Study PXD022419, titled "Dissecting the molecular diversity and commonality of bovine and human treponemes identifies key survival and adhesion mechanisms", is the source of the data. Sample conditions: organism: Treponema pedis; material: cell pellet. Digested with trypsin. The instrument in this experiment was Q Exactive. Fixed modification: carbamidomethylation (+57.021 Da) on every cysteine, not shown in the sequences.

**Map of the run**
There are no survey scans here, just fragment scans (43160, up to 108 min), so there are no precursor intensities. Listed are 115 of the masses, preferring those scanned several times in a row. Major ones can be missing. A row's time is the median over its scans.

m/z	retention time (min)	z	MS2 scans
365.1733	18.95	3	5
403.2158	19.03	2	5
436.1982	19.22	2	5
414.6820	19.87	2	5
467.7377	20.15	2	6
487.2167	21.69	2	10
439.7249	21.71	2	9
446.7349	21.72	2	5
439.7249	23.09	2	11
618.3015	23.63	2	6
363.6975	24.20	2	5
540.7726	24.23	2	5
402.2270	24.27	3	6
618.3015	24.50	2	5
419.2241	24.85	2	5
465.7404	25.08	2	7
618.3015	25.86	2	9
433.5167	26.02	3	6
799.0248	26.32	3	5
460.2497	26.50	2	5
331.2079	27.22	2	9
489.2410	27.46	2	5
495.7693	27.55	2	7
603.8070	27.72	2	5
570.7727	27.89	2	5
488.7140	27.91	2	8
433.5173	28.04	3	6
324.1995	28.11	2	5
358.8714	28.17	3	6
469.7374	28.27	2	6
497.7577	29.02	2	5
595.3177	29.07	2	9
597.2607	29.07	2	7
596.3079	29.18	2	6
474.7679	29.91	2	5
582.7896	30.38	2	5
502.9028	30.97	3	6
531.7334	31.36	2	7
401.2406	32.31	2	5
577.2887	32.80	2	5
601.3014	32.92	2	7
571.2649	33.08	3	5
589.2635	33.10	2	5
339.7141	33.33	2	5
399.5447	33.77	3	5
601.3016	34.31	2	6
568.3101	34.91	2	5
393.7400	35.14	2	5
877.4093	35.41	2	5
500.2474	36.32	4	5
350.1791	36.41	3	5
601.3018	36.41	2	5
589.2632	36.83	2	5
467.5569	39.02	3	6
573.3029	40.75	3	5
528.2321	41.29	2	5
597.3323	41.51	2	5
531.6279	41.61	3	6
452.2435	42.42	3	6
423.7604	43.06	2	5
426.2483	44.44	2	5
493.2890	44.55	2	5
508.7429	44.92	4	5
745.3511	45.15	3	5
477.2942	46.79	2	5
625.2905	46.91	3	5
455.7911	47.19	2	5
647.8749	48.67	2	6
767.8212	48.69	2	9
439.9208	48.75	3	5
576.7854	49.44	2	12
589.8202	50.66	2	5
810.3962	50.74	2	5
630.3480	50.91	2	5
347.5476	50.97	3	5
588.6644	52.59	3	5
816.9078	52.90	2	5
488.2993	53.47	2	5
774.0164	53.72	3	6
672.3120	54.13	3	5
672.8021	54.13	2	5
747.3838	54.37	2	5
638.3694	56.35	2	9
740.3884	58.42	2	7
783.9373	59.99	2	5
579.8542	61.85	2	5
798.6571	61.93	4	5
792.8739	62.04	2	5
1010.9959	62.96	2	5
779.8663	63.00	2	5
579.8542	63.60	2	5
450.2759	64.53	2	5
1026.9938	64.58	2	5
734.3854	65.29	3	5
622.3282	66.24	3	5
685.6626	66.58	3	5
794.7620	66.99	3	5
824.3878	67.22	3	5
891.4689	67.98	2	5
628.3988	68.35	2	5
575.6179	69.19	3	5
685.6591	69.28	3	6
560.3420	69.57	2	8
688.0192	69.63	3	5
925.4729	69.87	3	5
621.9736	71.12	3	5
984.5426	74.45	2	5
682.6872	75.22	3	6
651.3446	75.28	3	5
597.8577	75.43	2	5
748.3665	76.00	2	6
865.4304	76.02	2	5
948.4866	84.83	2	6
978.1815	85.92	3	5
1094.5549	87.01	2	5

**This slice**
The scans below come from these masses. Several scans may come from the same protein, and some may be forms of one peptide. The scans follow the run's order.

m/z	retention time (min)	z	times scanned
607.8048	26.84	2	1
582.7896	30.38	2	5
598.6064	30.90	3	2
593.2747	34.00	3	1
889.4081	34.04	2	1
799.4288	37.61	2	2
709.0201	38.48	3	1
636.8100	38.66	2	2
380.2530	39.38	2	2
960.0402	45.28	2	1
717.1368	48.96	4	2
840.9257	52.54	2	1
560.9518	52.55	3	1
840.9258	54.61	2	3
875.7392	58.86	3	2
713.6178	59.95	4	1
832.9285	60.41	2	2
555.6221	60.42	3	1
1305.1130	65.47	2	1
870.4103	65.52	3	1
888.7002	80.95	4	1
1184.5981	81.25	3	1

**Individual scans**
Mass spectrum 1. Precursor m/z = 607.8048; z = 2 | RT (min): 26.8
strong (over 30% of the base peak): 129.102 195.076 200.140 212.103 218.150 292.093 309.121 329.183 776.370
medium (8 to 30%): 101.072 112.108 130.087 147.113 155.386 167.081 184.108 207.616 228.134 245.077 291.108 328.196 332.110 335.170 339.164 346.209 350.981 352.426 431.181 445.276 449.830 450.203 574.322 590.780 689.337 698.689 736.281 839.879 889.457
Assignments: 147.113 (y1); 218.150 (y2); 346.209 (y3); 445.276 (y4); 574.322 (y5); 689.337 (y6); 776.370 (y7); 889.457 (y8); 212.103 (b2); 129.102 (y1-18); 130.087 (y1-17); 200.140 (y2-18); 328.196 (y3-18); 329.183 (y3-17); 195.076 (b2-17); 309.121 (b3-17); 184.108 (a2); 228.134 (int. NL); 245.077 (int. DE); 332.110 (int. SDE); 431.181 (int. SDEV); 101.072 (Q immonium)
Rank 1: NPNLSDEVQAK
Confidence in the match: firm, 99%
Competing matches: none in contention
From: Membrane lipoprotein TmpC (TPE_1411, S6A3W3, Treponema pedis)

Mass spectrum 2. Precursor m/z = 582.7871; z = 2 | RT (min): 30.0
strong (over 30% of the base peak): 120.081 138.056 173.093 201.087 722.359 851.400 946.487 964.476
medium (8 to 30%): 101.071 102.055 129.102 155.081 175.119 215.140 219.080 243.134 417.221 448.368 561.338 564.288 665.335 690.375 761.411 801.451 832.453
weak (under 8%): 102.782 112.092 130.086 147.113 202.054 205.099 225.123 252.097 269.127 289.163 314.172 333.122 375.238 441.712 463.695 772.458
Assignments: 175.119 (y1); 289.163 (y3); 417.221 (y4); 564.288 (y5); 665.335 (y6); 722.359 (y7); 851.400 (y8); 201.087 (b2); 314.172 (b3); 173.093 (a2); 215.140 (int. EL-28); 225.123 (int. EL-18); 243.134 (int. EL); 101.071 (Q immonium); 102.055 (E immonium); 120.081 (F immonium)
Rank 1: AELEGTFQGGR
Confidence in the match: firm, 99%
Competing matches: none in contention
From: Membrane lipoprotein TmpC (TPE_1411, S6A3W3, Treponema pedis)

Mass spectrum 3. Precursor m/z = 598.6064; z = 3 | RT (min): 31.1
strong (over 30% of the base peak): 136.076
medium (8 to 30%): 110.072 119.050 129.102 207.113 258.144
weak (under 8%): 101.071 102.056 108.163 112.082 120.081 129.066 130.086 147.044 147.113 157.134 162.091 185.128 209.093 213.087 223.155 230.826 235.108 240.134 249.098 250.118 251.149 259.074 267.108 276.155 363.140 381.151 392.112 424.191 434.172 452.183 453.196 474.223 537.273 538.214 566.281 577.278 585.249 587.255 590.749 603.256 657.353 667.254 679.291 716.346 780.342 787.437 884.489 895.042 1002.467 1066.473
Assignments: 147.113 (y1); 276.155 (y2); 538.214 (y4); 667.254 (y5); 780.342 (y6); 1066.473 (y9); 235.108 (b2); 129.102 (y1-18); 130.086 (y1-17); 258.144 (y2-18); 716.346 (y6-64); 1002.467 (y9-64); 207.113 (a2); 223.155 (int. HL-28); 249.098 (int. EH-18); 251.149 (int. HL); 267.108 (int. EH); 363.140 (int. NEH-18); 381.151 (int. NEH); 392.112 (int. EM[Oxidation]D); 101.071 (Q immonium); 102.056 (E immonium); 110.072 (H immonium); 136.076 (Y immonium)
Rank 1: YANEHLGTQIEM[Oxidation]DEK
Confidence in the match: firm, 99%
Competing matches: none in contention
From: Membrane lipoprotein TmpC (TPE_1411, S6A3W3, Treponema pedis)

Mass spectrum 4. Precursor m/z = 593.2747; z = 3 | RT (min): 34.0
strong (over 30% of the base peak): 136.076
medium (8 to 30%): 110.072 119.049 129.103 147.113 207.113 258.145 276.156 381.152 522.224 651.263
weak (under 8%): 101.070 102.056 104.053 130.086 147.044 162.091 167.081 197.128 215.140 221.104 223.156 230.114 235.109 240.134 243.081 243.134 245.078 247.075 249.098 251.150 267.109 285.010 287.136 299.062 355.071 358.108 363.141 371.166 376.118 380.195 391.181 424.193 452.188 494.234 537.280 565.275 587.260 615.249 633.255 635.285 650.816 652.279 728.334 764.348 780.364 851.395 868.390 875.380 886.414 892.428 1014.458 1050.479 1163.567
Relative to scan 3, the neutral mass is about 16.00 Da lighter. The peaks in common include scan 3's b2, y1 and y2. Moved by the same mass: scan 3's y4 to 522.224, y5 to 651.263, y6 to 764.348, y9 to 1050.479.
Assignments: 147.113 (y1); 276.156 (y2); 391.181 (y3); 522.224 (y4); 651.263 (y5); 764.348 (y6); 1050.479 (y9); 1163.567 (y10); 650.816 (y11^2+); 235.109 (b2); 615.249 (b5); 728.334 (b6); 886.414 (b8); 1014.458 (b9); 129.103 (y1-18); 130.086 (y1-17); 258.145 (y2-18); 633.255 (y5-18); 875.380 (y7-17); 868.390 (b8-18); 207.113 (a2); 587.260 (p-18^3+); 215.140 (int. IE-28); 223.156 (int. HL-28); 230.114 (int. TQ); 243.134 (int. IE); 245.078 (int. DE); 247.075 (int. MD); 249.098 (int. EH-18); 251.150 (int. HL); 267.109 (int. EH); 287.136 (int. GTQ); 358.108 (int. EMD-18); 363.141 (int. NEH-18); 376.118 (int. EMD); 380.195 (int. EHL); 381.152 (int. NEH); 452.188 (int. ANEH); 494.234 (int. NEHL); 101.070 (Q immonium); 102.056 (E immonium); 104.053 (M immonium); 110.072 (H immonium); 136.076 (Y immonium)
Rank 1: YANEHLGTQIEMDEK
Confidence in the match: firm, 99%
Competing matches: none in contention
From: Membrane lipoprotein TmpC (TPE_1411, S6A3W3, Treponema pedis)

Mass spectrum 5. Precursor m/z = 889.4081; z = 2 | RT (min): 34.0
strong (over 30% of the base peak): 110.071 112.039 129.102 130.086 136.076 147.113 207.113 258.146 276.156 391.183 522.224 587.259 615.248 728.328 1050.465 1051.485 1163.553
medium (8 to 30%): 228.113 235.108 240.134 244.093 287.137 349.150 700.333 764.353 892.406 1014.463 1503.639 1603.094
The same neutral mass as scan 4, at another charge and at about the same time. Shared peaks include scan 4's b9, y1, y2, y3, y4, y6, y9 and y10.
Assignments: 147.113 (y1); 276.156 (y2); 391.183 (y3); 522.224 (y4); 764.353 (y6); 892.406 (y7); 1050.465 (y9); 1163.553 (y10); 235.108 (b2); 349.150 (b3); 615.248 (b5); 728.328 (b6); 1014.463 (b9); 129.102 (y1-18); 130.086 (y1-17); 258.146 (y2-18); 207.113 (a2); 587.259 (a5); 244.093 (int. NE); 287.137 (int. GTQ); 110.071 (H immonium); 136.076 (Y immonium)
Rank 1: YANEHLGTQIEMDEK
Confidence in the match: firm, 99%
Competing matches: none in contention
From: Membrane lipoprotein TmpC (TPE_1411, S6A3W3, Treponema pedis)

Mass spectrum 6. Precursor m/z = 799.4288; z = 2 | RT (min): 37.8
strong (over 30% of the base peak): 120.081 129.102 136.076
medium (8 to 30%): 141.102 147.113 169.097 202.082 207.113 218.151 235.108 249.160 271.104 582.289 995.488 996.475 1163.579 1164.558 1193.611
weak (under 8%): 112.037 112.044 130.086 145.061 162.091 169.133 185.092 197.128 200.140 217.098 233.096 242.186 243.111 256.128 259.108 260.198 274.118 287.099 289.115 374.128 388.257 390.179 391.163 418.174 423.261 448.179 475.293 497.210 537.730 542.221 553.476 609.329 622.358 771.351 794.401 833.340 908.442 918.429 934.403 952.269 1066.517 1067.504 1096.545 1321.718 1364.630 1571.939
Assignments: 147.113 (y1); 260.198 (y2); 423.261 (y3); 609.329 (y5); 1096.545 (y10); 1193.611 (y11); 1321.718 (y12); 129.102 (y1-18); 130.086 (y1-17); 242.186 (y2-18); 249.160 (a2); 136.076 (Y immonium)
Rank 1: YLKPVGTTEADYIK
Confidence in the match: firm, 99%
Competing matches: none in contention
From: Membrane lipoprotein TmpC (TPE_1411, S6A3W3, Treponema pedis)
Probably co-isolated: FSGGSPASNGDFSGIAK (2+), giving 218.151 (y2); 235.108 (b2); 388.257 (y4); 475.293 (y5); 622.358 (y6); 995.488 (y10); 1066.517 (y11); 1163.579 (y12)

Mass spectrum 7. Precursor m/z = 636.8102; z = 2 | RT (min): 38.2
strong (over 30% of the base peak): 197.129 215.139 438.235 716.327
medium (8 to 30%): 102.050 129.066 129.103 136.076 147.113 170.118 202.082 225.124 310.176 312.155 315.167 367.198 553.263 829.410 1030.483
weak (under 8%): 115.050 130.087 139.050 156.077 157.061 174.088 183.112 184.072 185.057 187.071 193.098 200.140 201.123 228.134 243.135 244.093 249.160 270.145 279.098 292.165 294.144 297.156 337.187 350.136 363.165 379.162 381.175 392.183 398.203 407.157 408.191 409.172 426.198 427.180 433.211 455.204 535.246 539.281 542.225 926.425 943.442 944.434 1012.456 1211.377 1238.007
Assignments: 147.113 (y1); 310.176 (y2); 367.198 (y3); 438.235 (y4); 553.263 (y5); 716.327 (y6); 829.410 (y7); 1030.483 (y9); 243.135 (b2); 129.103 (y1-18); 130.087 (y1-17); 292.165 (y2-18); 535.246 (y5-18); 926.425 (y8-17); 225.124 (b2-18); 312.155 (b3-18); 426.198 (b4-18); 427.180 (b4-17); 539.281 (b5-18); 215.139 (a2); 129.066 (int. AG); 174.088 (int. SN-28); 183.112 (int. IS-18); 184.072 (int. SN-18); 187.071 (int. DA); 200.140 (int. NL-28); 201.123 (int. IS); 202.082 (int. SN); 228.134 (int. NL); 244.093 (int. DAG); 279.098 (int. YD); 297.156 (int. ISN-18); 315.167 (int. ISN); 350.136 (int. YDA); 392.183 (int. LYD); 407.157 (int. YDAG); 136.076 (Y immonium)
Rank 1: EISNLYDAGYK
Confidence in the match: firm, 99%
Competing matches: none in contention
From: Membrane lipoprotein TmpC (TPE_1411, S6A3W3, Treponema pedis)

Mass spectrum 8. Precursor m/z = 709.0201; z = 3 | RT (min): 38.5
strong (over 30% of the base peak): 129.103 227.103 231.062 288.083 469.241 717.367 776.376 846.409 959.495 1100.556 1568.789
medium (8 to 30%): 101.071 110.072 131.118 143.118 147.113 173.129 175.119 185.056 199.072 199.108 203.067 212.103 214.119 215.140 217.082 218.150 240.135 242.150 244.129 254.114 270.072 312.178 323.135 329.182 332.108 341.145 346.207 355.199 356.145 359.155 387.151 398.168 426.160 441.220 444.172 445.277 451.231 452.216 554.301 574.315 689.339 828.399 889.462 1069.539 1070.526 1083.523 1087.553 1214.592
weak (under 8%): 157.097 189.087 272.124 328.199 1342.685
Relative to scan 1, this peptide measures about 910.44 Da heavier. Recurring here: scan 1's y1, y2, y3, y4, y5, y6, y7 and y8.
Assignments: 147.113 (y1); 218.150 (y2); 346.207 (y3); 445.277 (y4); 574.315 (y5); 689.339 (y6); 776.376 (y7); 889.462 (y8); 1100.556 (y10); 1214.592 (y11); 1342.685 (y12); 1568.789 (y14); 231.062 (b2); 288.083 (b3); 387.151 (b4); 444.172 (b5); 129.103 (y1-18); 328.199 (y3-18); 329.182 (y3-17); 1083.523 (y10-17); 270.072 (b3-18); 426.160 (b5-18); 203.067 (a2); 359.155 (a4); 214.119 (int. GVG); 272.124 (int. DGV); 332.108 (int. SDE); 355.199 (int. PEK); 469.241 (int. PEKN); 101.071 (Q immonium)
Rank 1: DDGVGIPEKNPNLSDEVQAK
Confidence in the match: firm, 99%
Competing matches: none in contention
From: Membrane lipoprotein TmpC (TPE_1411, S6A3W3, Treponema pedis)

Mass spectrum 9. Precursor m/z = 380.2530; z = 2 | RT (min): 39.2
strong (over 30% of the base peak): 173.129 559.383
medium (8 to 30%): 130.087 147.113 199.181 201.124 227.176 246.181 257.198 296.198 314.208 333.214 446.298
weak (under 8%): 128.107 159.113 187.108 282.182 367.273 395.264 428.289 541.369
Assignments: 147.113 (y1); 246.181 (y2); 333.214 (y3); 446.298 (y4); 559.383 (y5); 201.124 (b2); 314.208 (b3); 130.087 (y1-17); 428.289 (y4-18); 541.369 (y5-18); 296.198 (b3-18); 173.129 (a2); 159.113 (int. SV-28); 187.108 (int. SV); 199.181 (int. LL-28); 227.176 (int. LL)
Rank 1: SLLLSVK
Confidence in the match: firm, 99%
Competing matches: none in contention
From: Membrane lipoprotein TmpC (TPE_1411, S6A3W3, Treponema pedis)

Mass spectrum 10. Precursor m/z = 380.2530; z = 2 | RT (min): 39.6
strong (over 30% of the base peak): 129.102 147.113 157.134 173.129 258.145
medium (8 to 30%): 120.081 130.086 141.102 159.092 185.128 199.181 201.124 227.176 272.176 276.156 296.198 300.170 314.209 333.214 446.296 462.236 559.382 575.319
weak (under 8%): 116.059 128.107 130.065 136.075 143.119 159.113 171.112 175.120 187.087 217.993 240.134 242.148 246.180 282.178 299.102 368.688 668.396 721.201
Same precursor as scan 9 and at about the same time. The peaks in common include that scan's b2, b3, y1, y2, y3, y4 and y5.
Assignments: 147.113 (y1); 246.180 (y2); 333.214 (y3); 446.296 (y4); 559.382 (y5); 201.124 (b2); 314.209 (b3); 129.102 (y1-18); 130.086 (y1-17); 296.198 (b3-18); 173.129 (a2); 199.181 (int. LL-28); 227.176 (int. LL)
Rank 1: SLLLSVK
Confidence in the match: good, 95%
Competing matches: none in contention
From: Membrane lipoprotein TmpC (TPE_1411, S6A3W3, Treponema pedis)

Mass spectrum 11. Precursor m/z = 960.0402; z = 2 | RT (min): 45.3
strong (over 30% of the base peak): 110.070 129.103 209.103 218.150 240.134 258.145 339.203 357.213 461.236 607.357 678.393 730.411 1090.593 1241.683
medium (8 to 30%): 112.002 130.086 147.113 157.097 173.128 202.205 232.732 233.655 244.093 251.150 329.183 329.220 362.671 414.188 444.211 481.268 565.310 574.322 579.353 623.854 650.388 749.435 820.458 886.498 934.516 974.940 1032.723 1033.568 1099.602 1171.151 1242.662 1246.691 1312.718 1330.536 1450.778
Assignments: 147.113 (y1); 218.150 (y2); 461.236 (y4); 574.322 (y5); 730.411 (y7); 886.498 (y9); 1099.602 (y12); 1241.683 (y14); 1312.718 (y15); 157.097 (b2); 258.145 (b3); 357.213 (b4); 607.357 (b6); 678.393 (b7); 749.435 (b8); 820.458 (b9); 934.516 (b11); 1033.568 (b12); 1090.593 (b13); 1246.691 (b15); 623.854 (b15^2+); 130.086 (y1-17); 329.183 (y3-18); 444.211 (y4-17); 240.134 (b3-18); 339.203 (b4-18); 129.103 (a2); 329.220 (a4); 209.103 (int. HA); 244.093 (int. NE); 251.150 (int. IH); 110.070 (H immonium)
Rank 1: GVTVIHAAAGGVGVGVINEAK
Confidence in the match: firm, 99%
Competing matches: none in contention
From: Membrane lipoprotein TmpC (TPE_1411, S6A3W3, Treponema pedis)

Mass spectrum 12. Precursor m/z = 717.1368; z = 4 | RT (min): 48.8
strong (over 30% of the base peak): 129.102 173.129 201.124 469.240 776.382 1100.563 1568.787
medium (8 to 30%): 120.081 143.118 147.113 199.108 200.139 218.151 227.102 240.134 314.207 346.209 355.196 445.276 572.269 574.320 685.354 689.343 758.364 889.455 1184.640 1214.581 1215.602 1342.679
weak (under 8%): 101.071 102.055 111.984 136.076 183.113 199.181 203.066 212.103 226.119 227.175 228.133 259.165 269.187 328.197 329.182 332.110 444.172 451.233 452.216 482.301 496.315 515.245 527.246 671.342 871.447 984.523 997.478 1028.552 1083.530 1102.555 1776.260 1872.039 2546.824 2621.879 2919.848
Relative to scan 8, the neutral mass is about 740.48 Da heavier. Shared peaks include that scan's y5, y6, y7, y8, y10, y11, y12 and y14. Shifted by that mass: scan 8's b3 to 1028.552 (b10 here), b5 to 1184.640 (b12 here).
Assignments: 147.113 (y1); 218.151 (y2); 346.209 (y3); 445.276 (y4); 574.320 (y5); 689.343 (y6); 776.382 (y7); 889.455 (y8); 1100.563 (y10); 1214.581 (y11); 1342.679 (y12); 1568.787 (y14); 201.124 (b2); 314.207 (b3); 1028.552 (b10); 1184.640 (b12); 129.102 (y1-18); 200.139 (y2-18); 328.197 (y3-18); 329.182 (y3-17); 671.342 (y6-18); 758.364 (y7-18); 871.447 (y8-18); 1083.530 (y10-17); 183.113 (b2-18); 496.315 (b5-18); 173.129 (a2); 199.108 (int. PE-28); 199.181 (int. LL-28); 203.066 (int. SD); 212.103 (int. NP); 227.102 (int. PE); 227.175 (int. LL); 228.133 (int. NL); 332.110 (int. SDE); 355.196 (int. PEK); 469.240 (int. PEKN); 527.246 (int. PNLSD); 101.071 (Q immonium); 102.055 (E immonium)
Rank 1: SLLLSVKDDGVGIPEKNPNLSDEVQAK
Confidence in the match: firm, 99%
Competing matches: none in contention
From: Membrane lipoprotein TmpC (TPE_1411, S6A3W3, Treponema pedis)

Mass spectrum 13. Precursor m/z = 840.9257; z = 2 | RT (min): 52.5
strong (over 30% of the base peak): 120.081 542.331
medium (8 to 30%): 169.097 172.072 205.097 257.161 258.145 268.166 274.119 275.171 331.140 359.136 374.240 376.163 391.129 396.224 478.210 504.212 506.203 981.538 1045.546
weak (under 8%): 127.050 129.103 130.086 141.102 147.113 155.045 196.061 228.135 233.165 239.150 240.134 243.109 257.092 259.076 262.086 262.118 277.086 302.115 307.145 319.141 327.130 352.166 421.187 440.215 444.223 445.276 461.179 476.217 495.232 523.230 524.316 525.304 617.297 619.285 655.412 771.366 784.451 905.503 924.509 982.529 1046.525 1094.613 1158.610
Assignments: 147.113 (y1); 275.171 (y2); 374.240 (y3); 445.276 (y4); 542.331 (y5); 655.412 (y6); 784.451 (y7); 1045.546 (y10); 1158.610 (y11); 172.072 (b2); 319.141 (b3); 376.163 (b4); 523.230 (b5); 129.103 (y1-18); 130.086 (y1-17); 257.161 (y2-18); 258.145 (y2-17); 525.304 (y5-17); 981.538 (y10-64); 155.045 (b2-17); 302.115 (b3-17); 359.136 (b4-17); 506.203 (b5-17); 619.285 (b6-17); 495.232 (a5); 141.102 (int. PA-28); 169.097 (int. PA); 205.097 (int. FG); 228.135 (int. VQ); 259.076 (int. M[Oxidation]E-18); 262.086 (int. GGM[Oxidation]); 262.118 (int. NF); 268.166 (int. PAV); 277.086 (int. M[Oxidation]E); 352.166 (int. FGF); 391.129 (int. GGM[Oxidation]E); 396.224 (int. PAVQ); 120.081 (F immonium)
Rank 1: GNFGFIGGM[Oxidation]EIPAVQK
Confidence in the match: firm, 99%
Competing matches: none in contention
From: Membrane lipoprotein TmpC (TPE_1411, S6A3W3, Treponema pedis)

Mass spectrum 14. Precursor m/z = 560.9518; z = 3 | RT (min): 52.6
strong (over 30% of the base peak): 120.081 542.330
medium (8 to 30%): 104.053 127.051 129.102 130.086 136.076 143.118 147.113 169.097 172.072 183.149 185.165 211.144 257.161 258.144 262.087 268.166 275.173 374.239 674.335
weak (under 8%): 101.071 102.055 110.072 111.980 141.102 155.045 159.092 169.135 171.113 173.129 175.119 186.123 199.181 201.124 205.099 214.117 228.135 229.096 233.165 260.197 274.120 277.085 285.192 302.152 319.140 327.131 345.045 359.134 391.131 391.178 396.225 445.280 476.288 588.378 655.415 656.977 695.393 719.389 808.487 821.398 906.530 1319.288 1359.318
The same neutral mass as scan 13, at another charge and at about the same time. Recurring here: scan 13's b2, b3, y1, y2, y3, y4, y5 and y6.
Assignments: 147.113 (y1); 275.173 (y2); 374.239 (y3); 445.280 (y4); 542.330 (y5); 655.415 (y6); 172.072 (b2); 319.140 (b3); 129.102 (y1-18); 130.086 (y1-17); 257.161 (y2-18); 258.144 (y2-17); 155.045 (b2-17); 359.134 (b4-17); 141.102 (int. PA-28); 143.118 (int. IG-28); 169.097 (int. PA); 171.113 (int. IG); 183.149 (int. IP-28); 205.099 (int. FG); 211.144 (int. IP); 228.135 (int. VQ); 262.087 (int. GGM[Oxidation]); 268.166 (int. PAV); 277.085 (int. M[Oxidation]E); 391.131 (int. GGM[Oxidation]E); 396.225 (int. PAVQ); 101.071 (Q immonium); 102.055 (E immonium); 104.053 (M immonium); 120.081 (F immonium)
Rank 1: GNFGFIGGM[Oxidation]EIPAVQK
Confidence in the match: firm, 99%
Competing matches: none in contention
From: Membrane lipoprotein TmpC (TPE_1411, S6A3W3, Treponema pedis)

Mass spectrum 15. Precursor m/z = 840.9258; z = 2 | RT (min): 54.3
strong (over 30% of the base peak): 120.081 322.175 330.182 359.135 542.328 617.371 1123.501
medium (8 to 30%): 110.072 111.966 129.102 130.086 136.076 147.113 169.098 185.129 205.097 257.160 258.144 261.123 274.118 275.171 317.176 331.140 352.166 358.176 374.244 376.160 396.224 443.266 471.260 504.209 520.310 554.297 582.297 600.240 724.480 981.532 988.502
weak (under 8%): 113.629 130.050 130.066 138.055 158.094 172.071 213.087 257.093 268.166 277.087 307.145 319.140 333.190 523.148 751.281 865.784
Same precursor as scan 13, but 2 min later. Recurring here: that scan's b2, b3, b4, y1, y2 and y5.
Assignments: 147.113 (y1); 275.171 (y2); 542.328 (y5); 988.502 (y9); 172.071 (b2); 319.140 (b3); 376.160 (b4); 129.102 (y1-18); 130.086 (y1-17); 257.160 (y2-18); 258.144 (y2-17); 981.532 (y10-64); 359.135 (b4-17); 268.166 (int. PAV); 352.166 (int. FGF); 396.224 (int. PAVQ); 120.081 (F immonium)
Rank 1: GNFGFIGGM[Oxidation]EIPAVQK
Confidence in the match: firm, 99%
Competing matches: none in contention
From: Membrane lipoprotein TmpC (TPE_1411, S6A3W3, Treponema pedis)

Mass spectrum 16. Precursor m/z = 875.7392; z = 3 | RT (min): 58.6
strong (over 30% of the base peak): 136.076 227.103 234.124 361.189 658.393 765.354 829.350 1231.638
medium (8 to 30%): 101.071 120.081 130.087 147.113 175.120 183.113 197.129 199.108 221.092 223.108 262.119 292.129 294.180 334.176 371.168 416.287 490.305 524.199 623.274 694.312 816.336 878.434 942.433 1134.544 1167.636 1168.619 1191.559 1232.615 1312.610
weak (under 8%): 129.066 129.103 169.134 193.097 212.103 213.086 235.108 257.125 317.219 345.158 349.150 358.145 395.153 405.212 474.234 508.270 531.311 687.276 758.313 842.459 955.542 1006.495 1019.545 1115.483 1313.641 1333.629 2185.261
Assignments: 175.120 (y1); 687.276 (y5); 758.313 (y6); 829.350 (y7); 942.433 (y8); 262.119 (b2); 361.189 (b3); 1115.483 (b10); 623.274 (y5-64); 694.312 (y6-64); 765.354 (y7-64); 878.434 (y8-64); 1006.495 (y9-64); 234.124 (a2); 257.125 (int. AGQ); 292.129 (int. GFS); 349.150 (int. YQG); 101.071 (Q immonium); 120.081 (F immonium); 136.076 (Y immonium)
Rank 1: NFVYQGGFSDIAAGQQIAASM[Oxidation]YDR
Confidence in the match: good, 90%
Competing matches: none in contention
From: Membrane lipoprotein TmpC (TPE_1411, S6A3W3, Treponema pedis)
Probably co-isolated: IGYANPDLM[Oxidation]DLDVGIK (2+), giving 147.113 (y1); 317.219 (y3); 334.176 (b3); 405.212 (b4); 416.287 (y4); 531.311 (y5); 1019.545 (y9)

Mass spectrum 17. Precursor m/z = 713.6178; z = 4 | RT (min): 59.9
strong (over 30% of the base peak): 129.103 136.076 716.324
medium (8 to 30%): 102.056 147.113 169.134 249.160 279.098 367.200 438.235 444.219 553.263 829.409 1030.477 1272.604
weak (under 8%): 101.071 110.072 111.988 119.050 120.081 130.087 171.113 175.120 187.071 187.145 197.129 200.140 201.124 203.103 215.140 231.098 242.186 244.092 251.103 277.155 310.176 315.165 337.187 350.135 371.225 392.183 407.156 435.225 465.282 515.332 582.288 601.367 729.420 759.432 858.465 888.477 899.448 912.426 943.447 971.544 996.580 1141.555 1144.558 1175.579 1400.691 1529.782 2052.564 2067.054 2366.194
Compared with scan 7, the neutral mass is about 1578.84 Da heavier. The peaks in common include that scan's y1, y2, y3, y4, y5, y6, y7 and y9.
Assignments: 147.113 (y1); 310.176 (y2); 367.200 (y3); 438.235 (y4); 553.263 (y5); 716.324 (y6); 829.409 (y7); 943.447 (y8); 1030.477 (y9); 1272.604 (y11); 1400.691 (y12); 277.155 (b2); 601.367 (b5); 759.432 (b7); 1175.579 (b11); 129.103 (y1-18); 130.087 (y1-17); 371.225 (b7-18^2+); 249.160 (a2); 169.134 (int. PV-28); 187.071 (int. AD); 197.129 (int. PV); 201.124 (int. IS); 203.103 (int. TT); 231.098 (int. TE); 242.186 (int. LK); 244.092 (int. DAG); 251.103 (int. DY-28); 279.098 (int. DY); 315.165 (int. ISN); 350.135 (int. ADY); 392.183 (int. DYI); 407.156 (int. YDAG); 102.056 (E immonium); 136.076 (Y immonium)
Rank 1: YLKPVGTTEADYIKEISNLYDAGYK
Confidence in the match: firm, 99%
Competing matches: none in contention
From: Membrane lipoprotein TmpC (TPE_1411, S6A3W3, Treponema pedis)

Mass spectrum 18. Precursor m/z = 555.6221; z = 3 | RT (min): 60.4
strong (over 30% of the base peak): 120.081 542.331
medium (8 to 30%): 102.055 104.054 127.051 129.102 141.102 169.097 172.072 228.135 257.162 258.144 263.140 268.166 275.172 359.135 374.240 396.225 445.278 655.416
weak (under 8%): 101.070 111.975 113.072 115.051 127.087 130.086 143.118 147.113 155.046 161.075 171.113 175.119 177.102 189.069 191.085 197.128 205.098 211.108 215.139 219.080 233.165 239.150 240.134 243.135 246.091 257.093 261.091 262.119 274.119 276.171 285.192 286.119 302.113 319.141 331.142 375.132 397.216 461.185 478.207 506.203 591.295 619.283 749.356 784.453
Compared with scan 14, the neutral mass is about 15.99 Da lighter. Shared peaks include scan 14's b2, b3, y1, y2, y3, y4, y5 and y6.
Assignments: 147.113 (y1); 275.172 (y2); 374.240 (y3); 445.278 (y4); 542.331 (y5); 655.416 (y6); 784.453 (y7); 172.072 (b2); 319.141 (b3); 129.102 (y1-18); 130.086 (y1-17); 257.162 (y2-18); 258.144 (y2-17); 155.046 (b2-17); 302.113 (b3-17); 359.135 (b4-17); 506.203 (b5-17); 619.283 (b6-17); 115.051 (int. GG); 141.102 (int. PA-28); 143.118 (int. IG-28); 161.075 (int. GM-28); 169.097 (int. PA); 171.113 (int. IG); 177.102 (int. FG-28); 189.069 (int. GM); 205.098 (int. FG); 215.139 (int. EI-28); 228.135 (int. VQ); 243.135 (int. EI); 246.091 (int. GGM); 261.091 (int. ME); 262.119 (int. NF); 268.166 (int. PAV); 375.132 (int. GGME); 396.225 (int. PAVQ); 101.070 (Q immonium); 102.055 (E immonium); 104.054 (M immonium); 120.081 (F immonium)
Rank 1: GNFGFIGGMEIPAVQK
Confidence in the match: firm, 99%
Competing matches: none in contention
From: Membrane lipoprotein TmpC (TPE_1411, S6A3W3, Treponema pedis)

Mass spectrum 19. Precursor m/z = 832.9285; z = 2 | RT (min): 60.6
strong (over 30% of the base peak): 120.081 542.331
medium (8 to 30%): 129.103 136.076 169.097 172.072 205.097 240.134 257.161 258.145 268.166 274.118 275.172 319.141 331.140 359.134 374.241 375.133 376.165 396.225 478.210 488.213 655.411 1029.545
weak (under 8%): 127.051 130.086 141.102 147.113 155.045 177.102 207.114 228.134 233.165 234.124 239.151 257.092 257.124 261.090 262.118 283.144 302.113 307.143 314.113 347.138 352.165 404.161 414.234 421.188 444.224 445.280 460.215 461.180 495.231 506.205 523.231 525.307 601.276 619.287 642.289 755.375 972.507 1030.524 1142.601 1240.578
The same neutral mass as scan 18, in a different charge state and at about the same time. Recurring here: scan 18's b2, b3, y1, y2, y3, y4, y5 and y6.
Assignments: 147.113 (y1); 275.172 (y2); 374.241 (y3); 445.280 (y4); 542.331 (y5); 655.411 (y6); 972.507 (y9); 1029.545 (y10); 172.072 (b2); 319.141 (b3); 376.165 (b4); 523.231 (b5); 129.103 (y1-18); 130.086 (y1-17); 257.161 (y2-18); 258.145 (y2-17); 525.307 (y5-17); 155.045 (b2-17); 302.113 (b3-17); 359.134 (b4-17); 506.205 (b5-17); 619.287 (b6-17); 141.102 (int. PA-28); 169.097 (int. PA); 177.102 (int. FG-28); 205.097 (int. FG); 228.134 (int. VQ); 234.124 (int. NF-28); 261.090 (int. ME); 262.118 (int. NF); 268.166 (int. PAV); 352.165 (int. FGF); 375.133 (int. GGME); 396.225 (int. PAVQ); 120.081 (F immonium)
Rank 1: GNFGFIGGMEIPAVQK
Confidence in the match: firm, 99%
Competing matches: none in contention
From: Membrane lipoprotein TmpC (TPE_1411, S6A3W3, Treponema pedis)

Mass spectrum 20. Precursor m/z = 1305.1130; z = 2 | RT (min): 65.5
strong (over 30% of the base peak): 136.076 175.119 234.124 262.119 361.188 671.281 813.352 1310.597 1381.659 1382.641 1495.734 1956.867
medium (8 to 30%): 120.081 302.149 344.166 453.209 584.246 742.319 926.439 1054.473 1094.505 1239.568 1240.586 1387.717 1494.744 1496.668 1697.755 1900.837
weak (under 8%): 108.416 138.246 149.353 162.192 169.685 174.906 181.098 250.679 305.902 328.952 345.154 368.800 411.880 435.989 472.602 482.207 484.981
Relative to scan 16, this peptide measures about 15.98 Da lighter. Shared peaks include that scan's b2, b3 and y1. Shifted by that mass: that scan's y5 to 671.281, y6 to 742.319, y7 to 813.352, y8 to 926.439.
Assignments: 175.119 (y1); 453.209 (y3); 584.246 (y4); 671.281 (y5); 742.319 (y6); 813.352 (y7); 926.439 (y8); 1239.568 (y11); 1310.597 (y12); 1381.659 (y13); 1494.744 (y14); 262.119 (b2); 361.188 (b3); 344.166 (b3-17); 234.124 (a2); 120.081 (F immonium); 136.076 (Y immonium)
Rank 1: NFVYQGGFSDIAAGQQIAASMYDR
Confidence in the match: firm, 99%
Competing matches: none in contention
From: Membrane lipoprotein TmpC (TPE_1411, S6A3W3, Treponema pedis)

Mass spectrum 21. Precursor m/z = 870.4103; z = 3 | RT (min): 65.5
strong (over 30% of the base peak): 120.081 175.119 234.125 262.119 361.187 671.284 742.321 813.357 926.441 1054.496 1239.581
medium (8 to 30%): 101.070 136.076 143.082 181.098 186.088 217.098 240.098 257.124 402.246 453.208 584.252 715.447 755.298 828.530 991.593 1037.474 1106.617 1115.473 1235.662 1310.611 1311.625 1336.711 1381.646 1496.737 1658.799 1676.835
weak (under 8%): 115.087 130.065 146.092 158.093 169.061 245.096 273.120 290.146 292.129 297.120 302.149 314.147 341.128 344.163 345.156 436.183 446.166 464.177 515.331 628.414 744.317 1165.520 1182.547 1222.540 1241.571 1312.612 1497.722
The same neutral mass as scan 20, in a different charge state and at about the same time. The peaks in common include that scan's y4, y5, y6, y7, y8, y11, y12 and y13.
Assignments: 175.119 (y1); 290.146 (y2); 453.208 (y3); 584.252 (y4); 671.284 (y5); 742.321 (y6); 813.357 (y7); 926.441 (y8); 1054.496 (y9); 1182.547 (y10); 1239.581 (y11); 1310.611 (y12); 1381.646 (y13); 262.119 (b2); 361.187 (b3); 1115.473 (b10); 158.093 (y1-17); 273.120 (y2-17); 436.183 (y3-17); 1037.474 (y9-17); 1165.520 (y10-17); 1222.540 (y11-17); 245.096 (b2-17); 344.163 (b3-17); 234.125 (a2); 115.087 (int. AA-28); 143.082 (int. AA); 186.088 (int. QG); 257.124 (int. QQ); 292.129 (int. YQ); 314.147 (int. GQQ); 101.070 (Q immonium); 120.081 (F immonium); 136.076 (Y immonium); 1311.625 (y12 M+1)
Rank 1: NFVYQGGFSDIAAGQQIAASMYDR
Confidence in the match: firm, 99%
Competing matches: none in contention
From: Membrane lipoprotein TmpC (TPE_1411, S6A3W3, Treponema pedis)
Probably co-isolated: M[Oxidation]PCTEDYLSLILNR (2+), giving 402.246 (y3); 515.331 (y4); 628.414 (y5); 715.447 (y6); 828.530 (y7); 991.593 (y8); 1106.617 (y9); 1235.662 (y10); 1336.711 (y11); 1496.737 (y12)

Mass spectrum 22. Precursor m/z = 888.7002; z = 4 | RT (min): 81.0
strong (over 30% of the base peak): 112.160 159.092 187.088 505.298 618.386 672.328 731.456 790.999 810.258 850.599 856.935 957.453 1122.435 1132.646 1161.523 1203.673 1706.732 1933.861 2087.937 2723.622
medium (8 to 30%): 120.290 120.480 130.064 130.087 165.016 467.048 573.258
Assignments: 505.298 (y5); 618.386 (y6); 731.456 (y7); 1132.646 (y12); 1203.673 (y13); 573.258 (b6); 672.328 (b7); 957.453 (b9); 130.087 (y1-17); 159.092 (W immonium)
Rank 1: TQAGSQVWVAGCDVDQYAEGIIAGGSSIILTSAVK
Confidence in the match: tentative, 60%
Competing matches: something else - tentative, 40%
From: Membrane lipoprotein TmpC (TPE_1411, S6A3W3, Treponema pedis), if the peptide is right

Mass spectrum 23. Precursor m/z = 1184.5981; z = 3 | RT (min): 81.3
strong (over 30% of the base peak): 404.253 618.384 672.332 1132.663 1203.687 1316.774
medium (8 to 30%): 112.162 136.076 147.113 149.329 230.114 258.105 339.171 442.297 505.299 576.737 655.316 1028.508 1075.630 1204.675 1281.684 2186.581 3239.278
Assignments: 147.113 (y1); 404.253 (y4); 505.299 (y5); 618.384 (y6); 1075.630 (y11); 1132.663 (y12); 1203.687 (y13); 1316.774 (y14); 230.114 (b2); 672.332 (b7); 1028.508 (b10); 655.316 (b7-17); 136.076 (Y immonium)
Rank 1: TQAGSQVWVAGCDVDQYAEGIIAGGSSIILTSAVK
Confidence in the match: good, 90%
Competing matches: none in contention
From: Membrane lipoprotein TmpC (TPE_1411, S6A3W3, Treponema pedis)

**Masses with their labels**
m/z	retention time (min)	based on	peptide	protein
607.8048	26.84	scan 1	NPNLSDEVQAK	Membrane lipoprotein TmpC (S6A3W3)
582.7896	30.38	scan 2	AELEGTFQGGR	Membrane lipoprotein TmpC (S6A3W3)
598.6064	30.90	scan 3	YANEHLGTQIEM[Oxidation]DEK	Membrane lipoprotein TmpC (S6A3W3)
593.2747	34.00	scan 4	YANEHLGTQIEMDEK	Membrane lipoprotein TmpC (S6A3W3)
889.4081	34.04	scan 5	YANEHLGTQIEMDEK	Membrane lipoprotein TmpC (S6A3W3)
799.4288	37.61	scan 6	YLKPVGTTEADYIK	Membrane lipoprotein TmpC (S6A3W3)
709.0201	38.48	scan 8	DDGVGIPEKNPNLSDEVQAK	Membrane lipoprotein TmpC (S6A3W3)
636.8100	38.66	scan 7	EISNLYDAGYK	Membrane lipoprotein TmpC (S6A3W3)
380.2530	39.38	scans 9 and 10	SLLLSVK	Membrane lipoprotein TmpC (S6A3W3)
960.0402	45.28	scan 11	GVTVIHAAAGGVGVGVINEAK	Membrane lipoprotein TmpC (S6A3W3)
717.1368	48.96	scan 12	SLLLSVKDDGVGIPEKNPNLSDEVQAK	Membrane lipoprotein TmpC (S6A3W3)
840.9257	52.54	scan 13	GNFGFIGGM[Oxidation]EIPAVQK	Membrane lipoprotein TmpC (S6A3W3)
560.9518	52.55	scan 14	GNFGFIGGM[Oxidation]EIPAVQK	Membrane lipoprotein TmpC (S6A3W3)
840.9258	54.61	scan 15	GNFGFIGGM[Oxidation]EIPAVQK	Membrane lipoprotein TmpC (S6A3W3)
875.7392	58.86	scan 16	NFVYQGGFSDIAAGQQIAASM[Oxidation]YDR	Membrane lipoprotein TmpC (S6A3W3)
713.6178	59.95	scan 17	YLKPVGTTEADYIKEISNLYDAGYK	Membrane lipoprotein TmpC (S6A3W3)
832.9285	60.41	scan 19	GNFGFIGGMEIPAVQK	Membrane lipoprotein TmpC (S6A3W3)
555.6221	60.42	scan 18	GNFGFIGGMEIPAVQK	Membrane lipoprotein TmpC (S6A3W3)
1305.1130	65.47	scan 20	NFVYQGGFSDIAAGQQIAASMYDR	Membrane lipoprotein TmpC (S6A3W3)
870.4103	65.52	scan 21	NFVYQGGFSDIAAGQQIAASMYDR	Membrane lipoprotein TmpC (S6A3W3)
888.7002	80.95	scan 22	TQAGSQVWVAGCDVDQYAEGIIAGGSSIILTSAVK (uncertain)	Membrane lipoprotein TmpC (S6A3W3), if the peptide is right
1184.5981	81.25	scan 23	TQAGSQVWVAGCDVDQYAEGIIAGGSSIILTSAVK	Membrane lipoprotein TmpC (S6A3W3)

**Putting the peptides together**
- Scans 1, 2, 3, 4, 5, 6, 7, 8, 9, 10, 11, 12, 13, 14, 15, 16, 17, 18, 19, 20, 21 and 23: 13 peptides of Membrane lipoprotein TmpC (TPE_1411, S6A3W3, Treponema pedis). These scans cover residues 67-91, 162-177, 188-247, 250-284 and 296-333 of its 357 residues. Scan 22 may belong here too.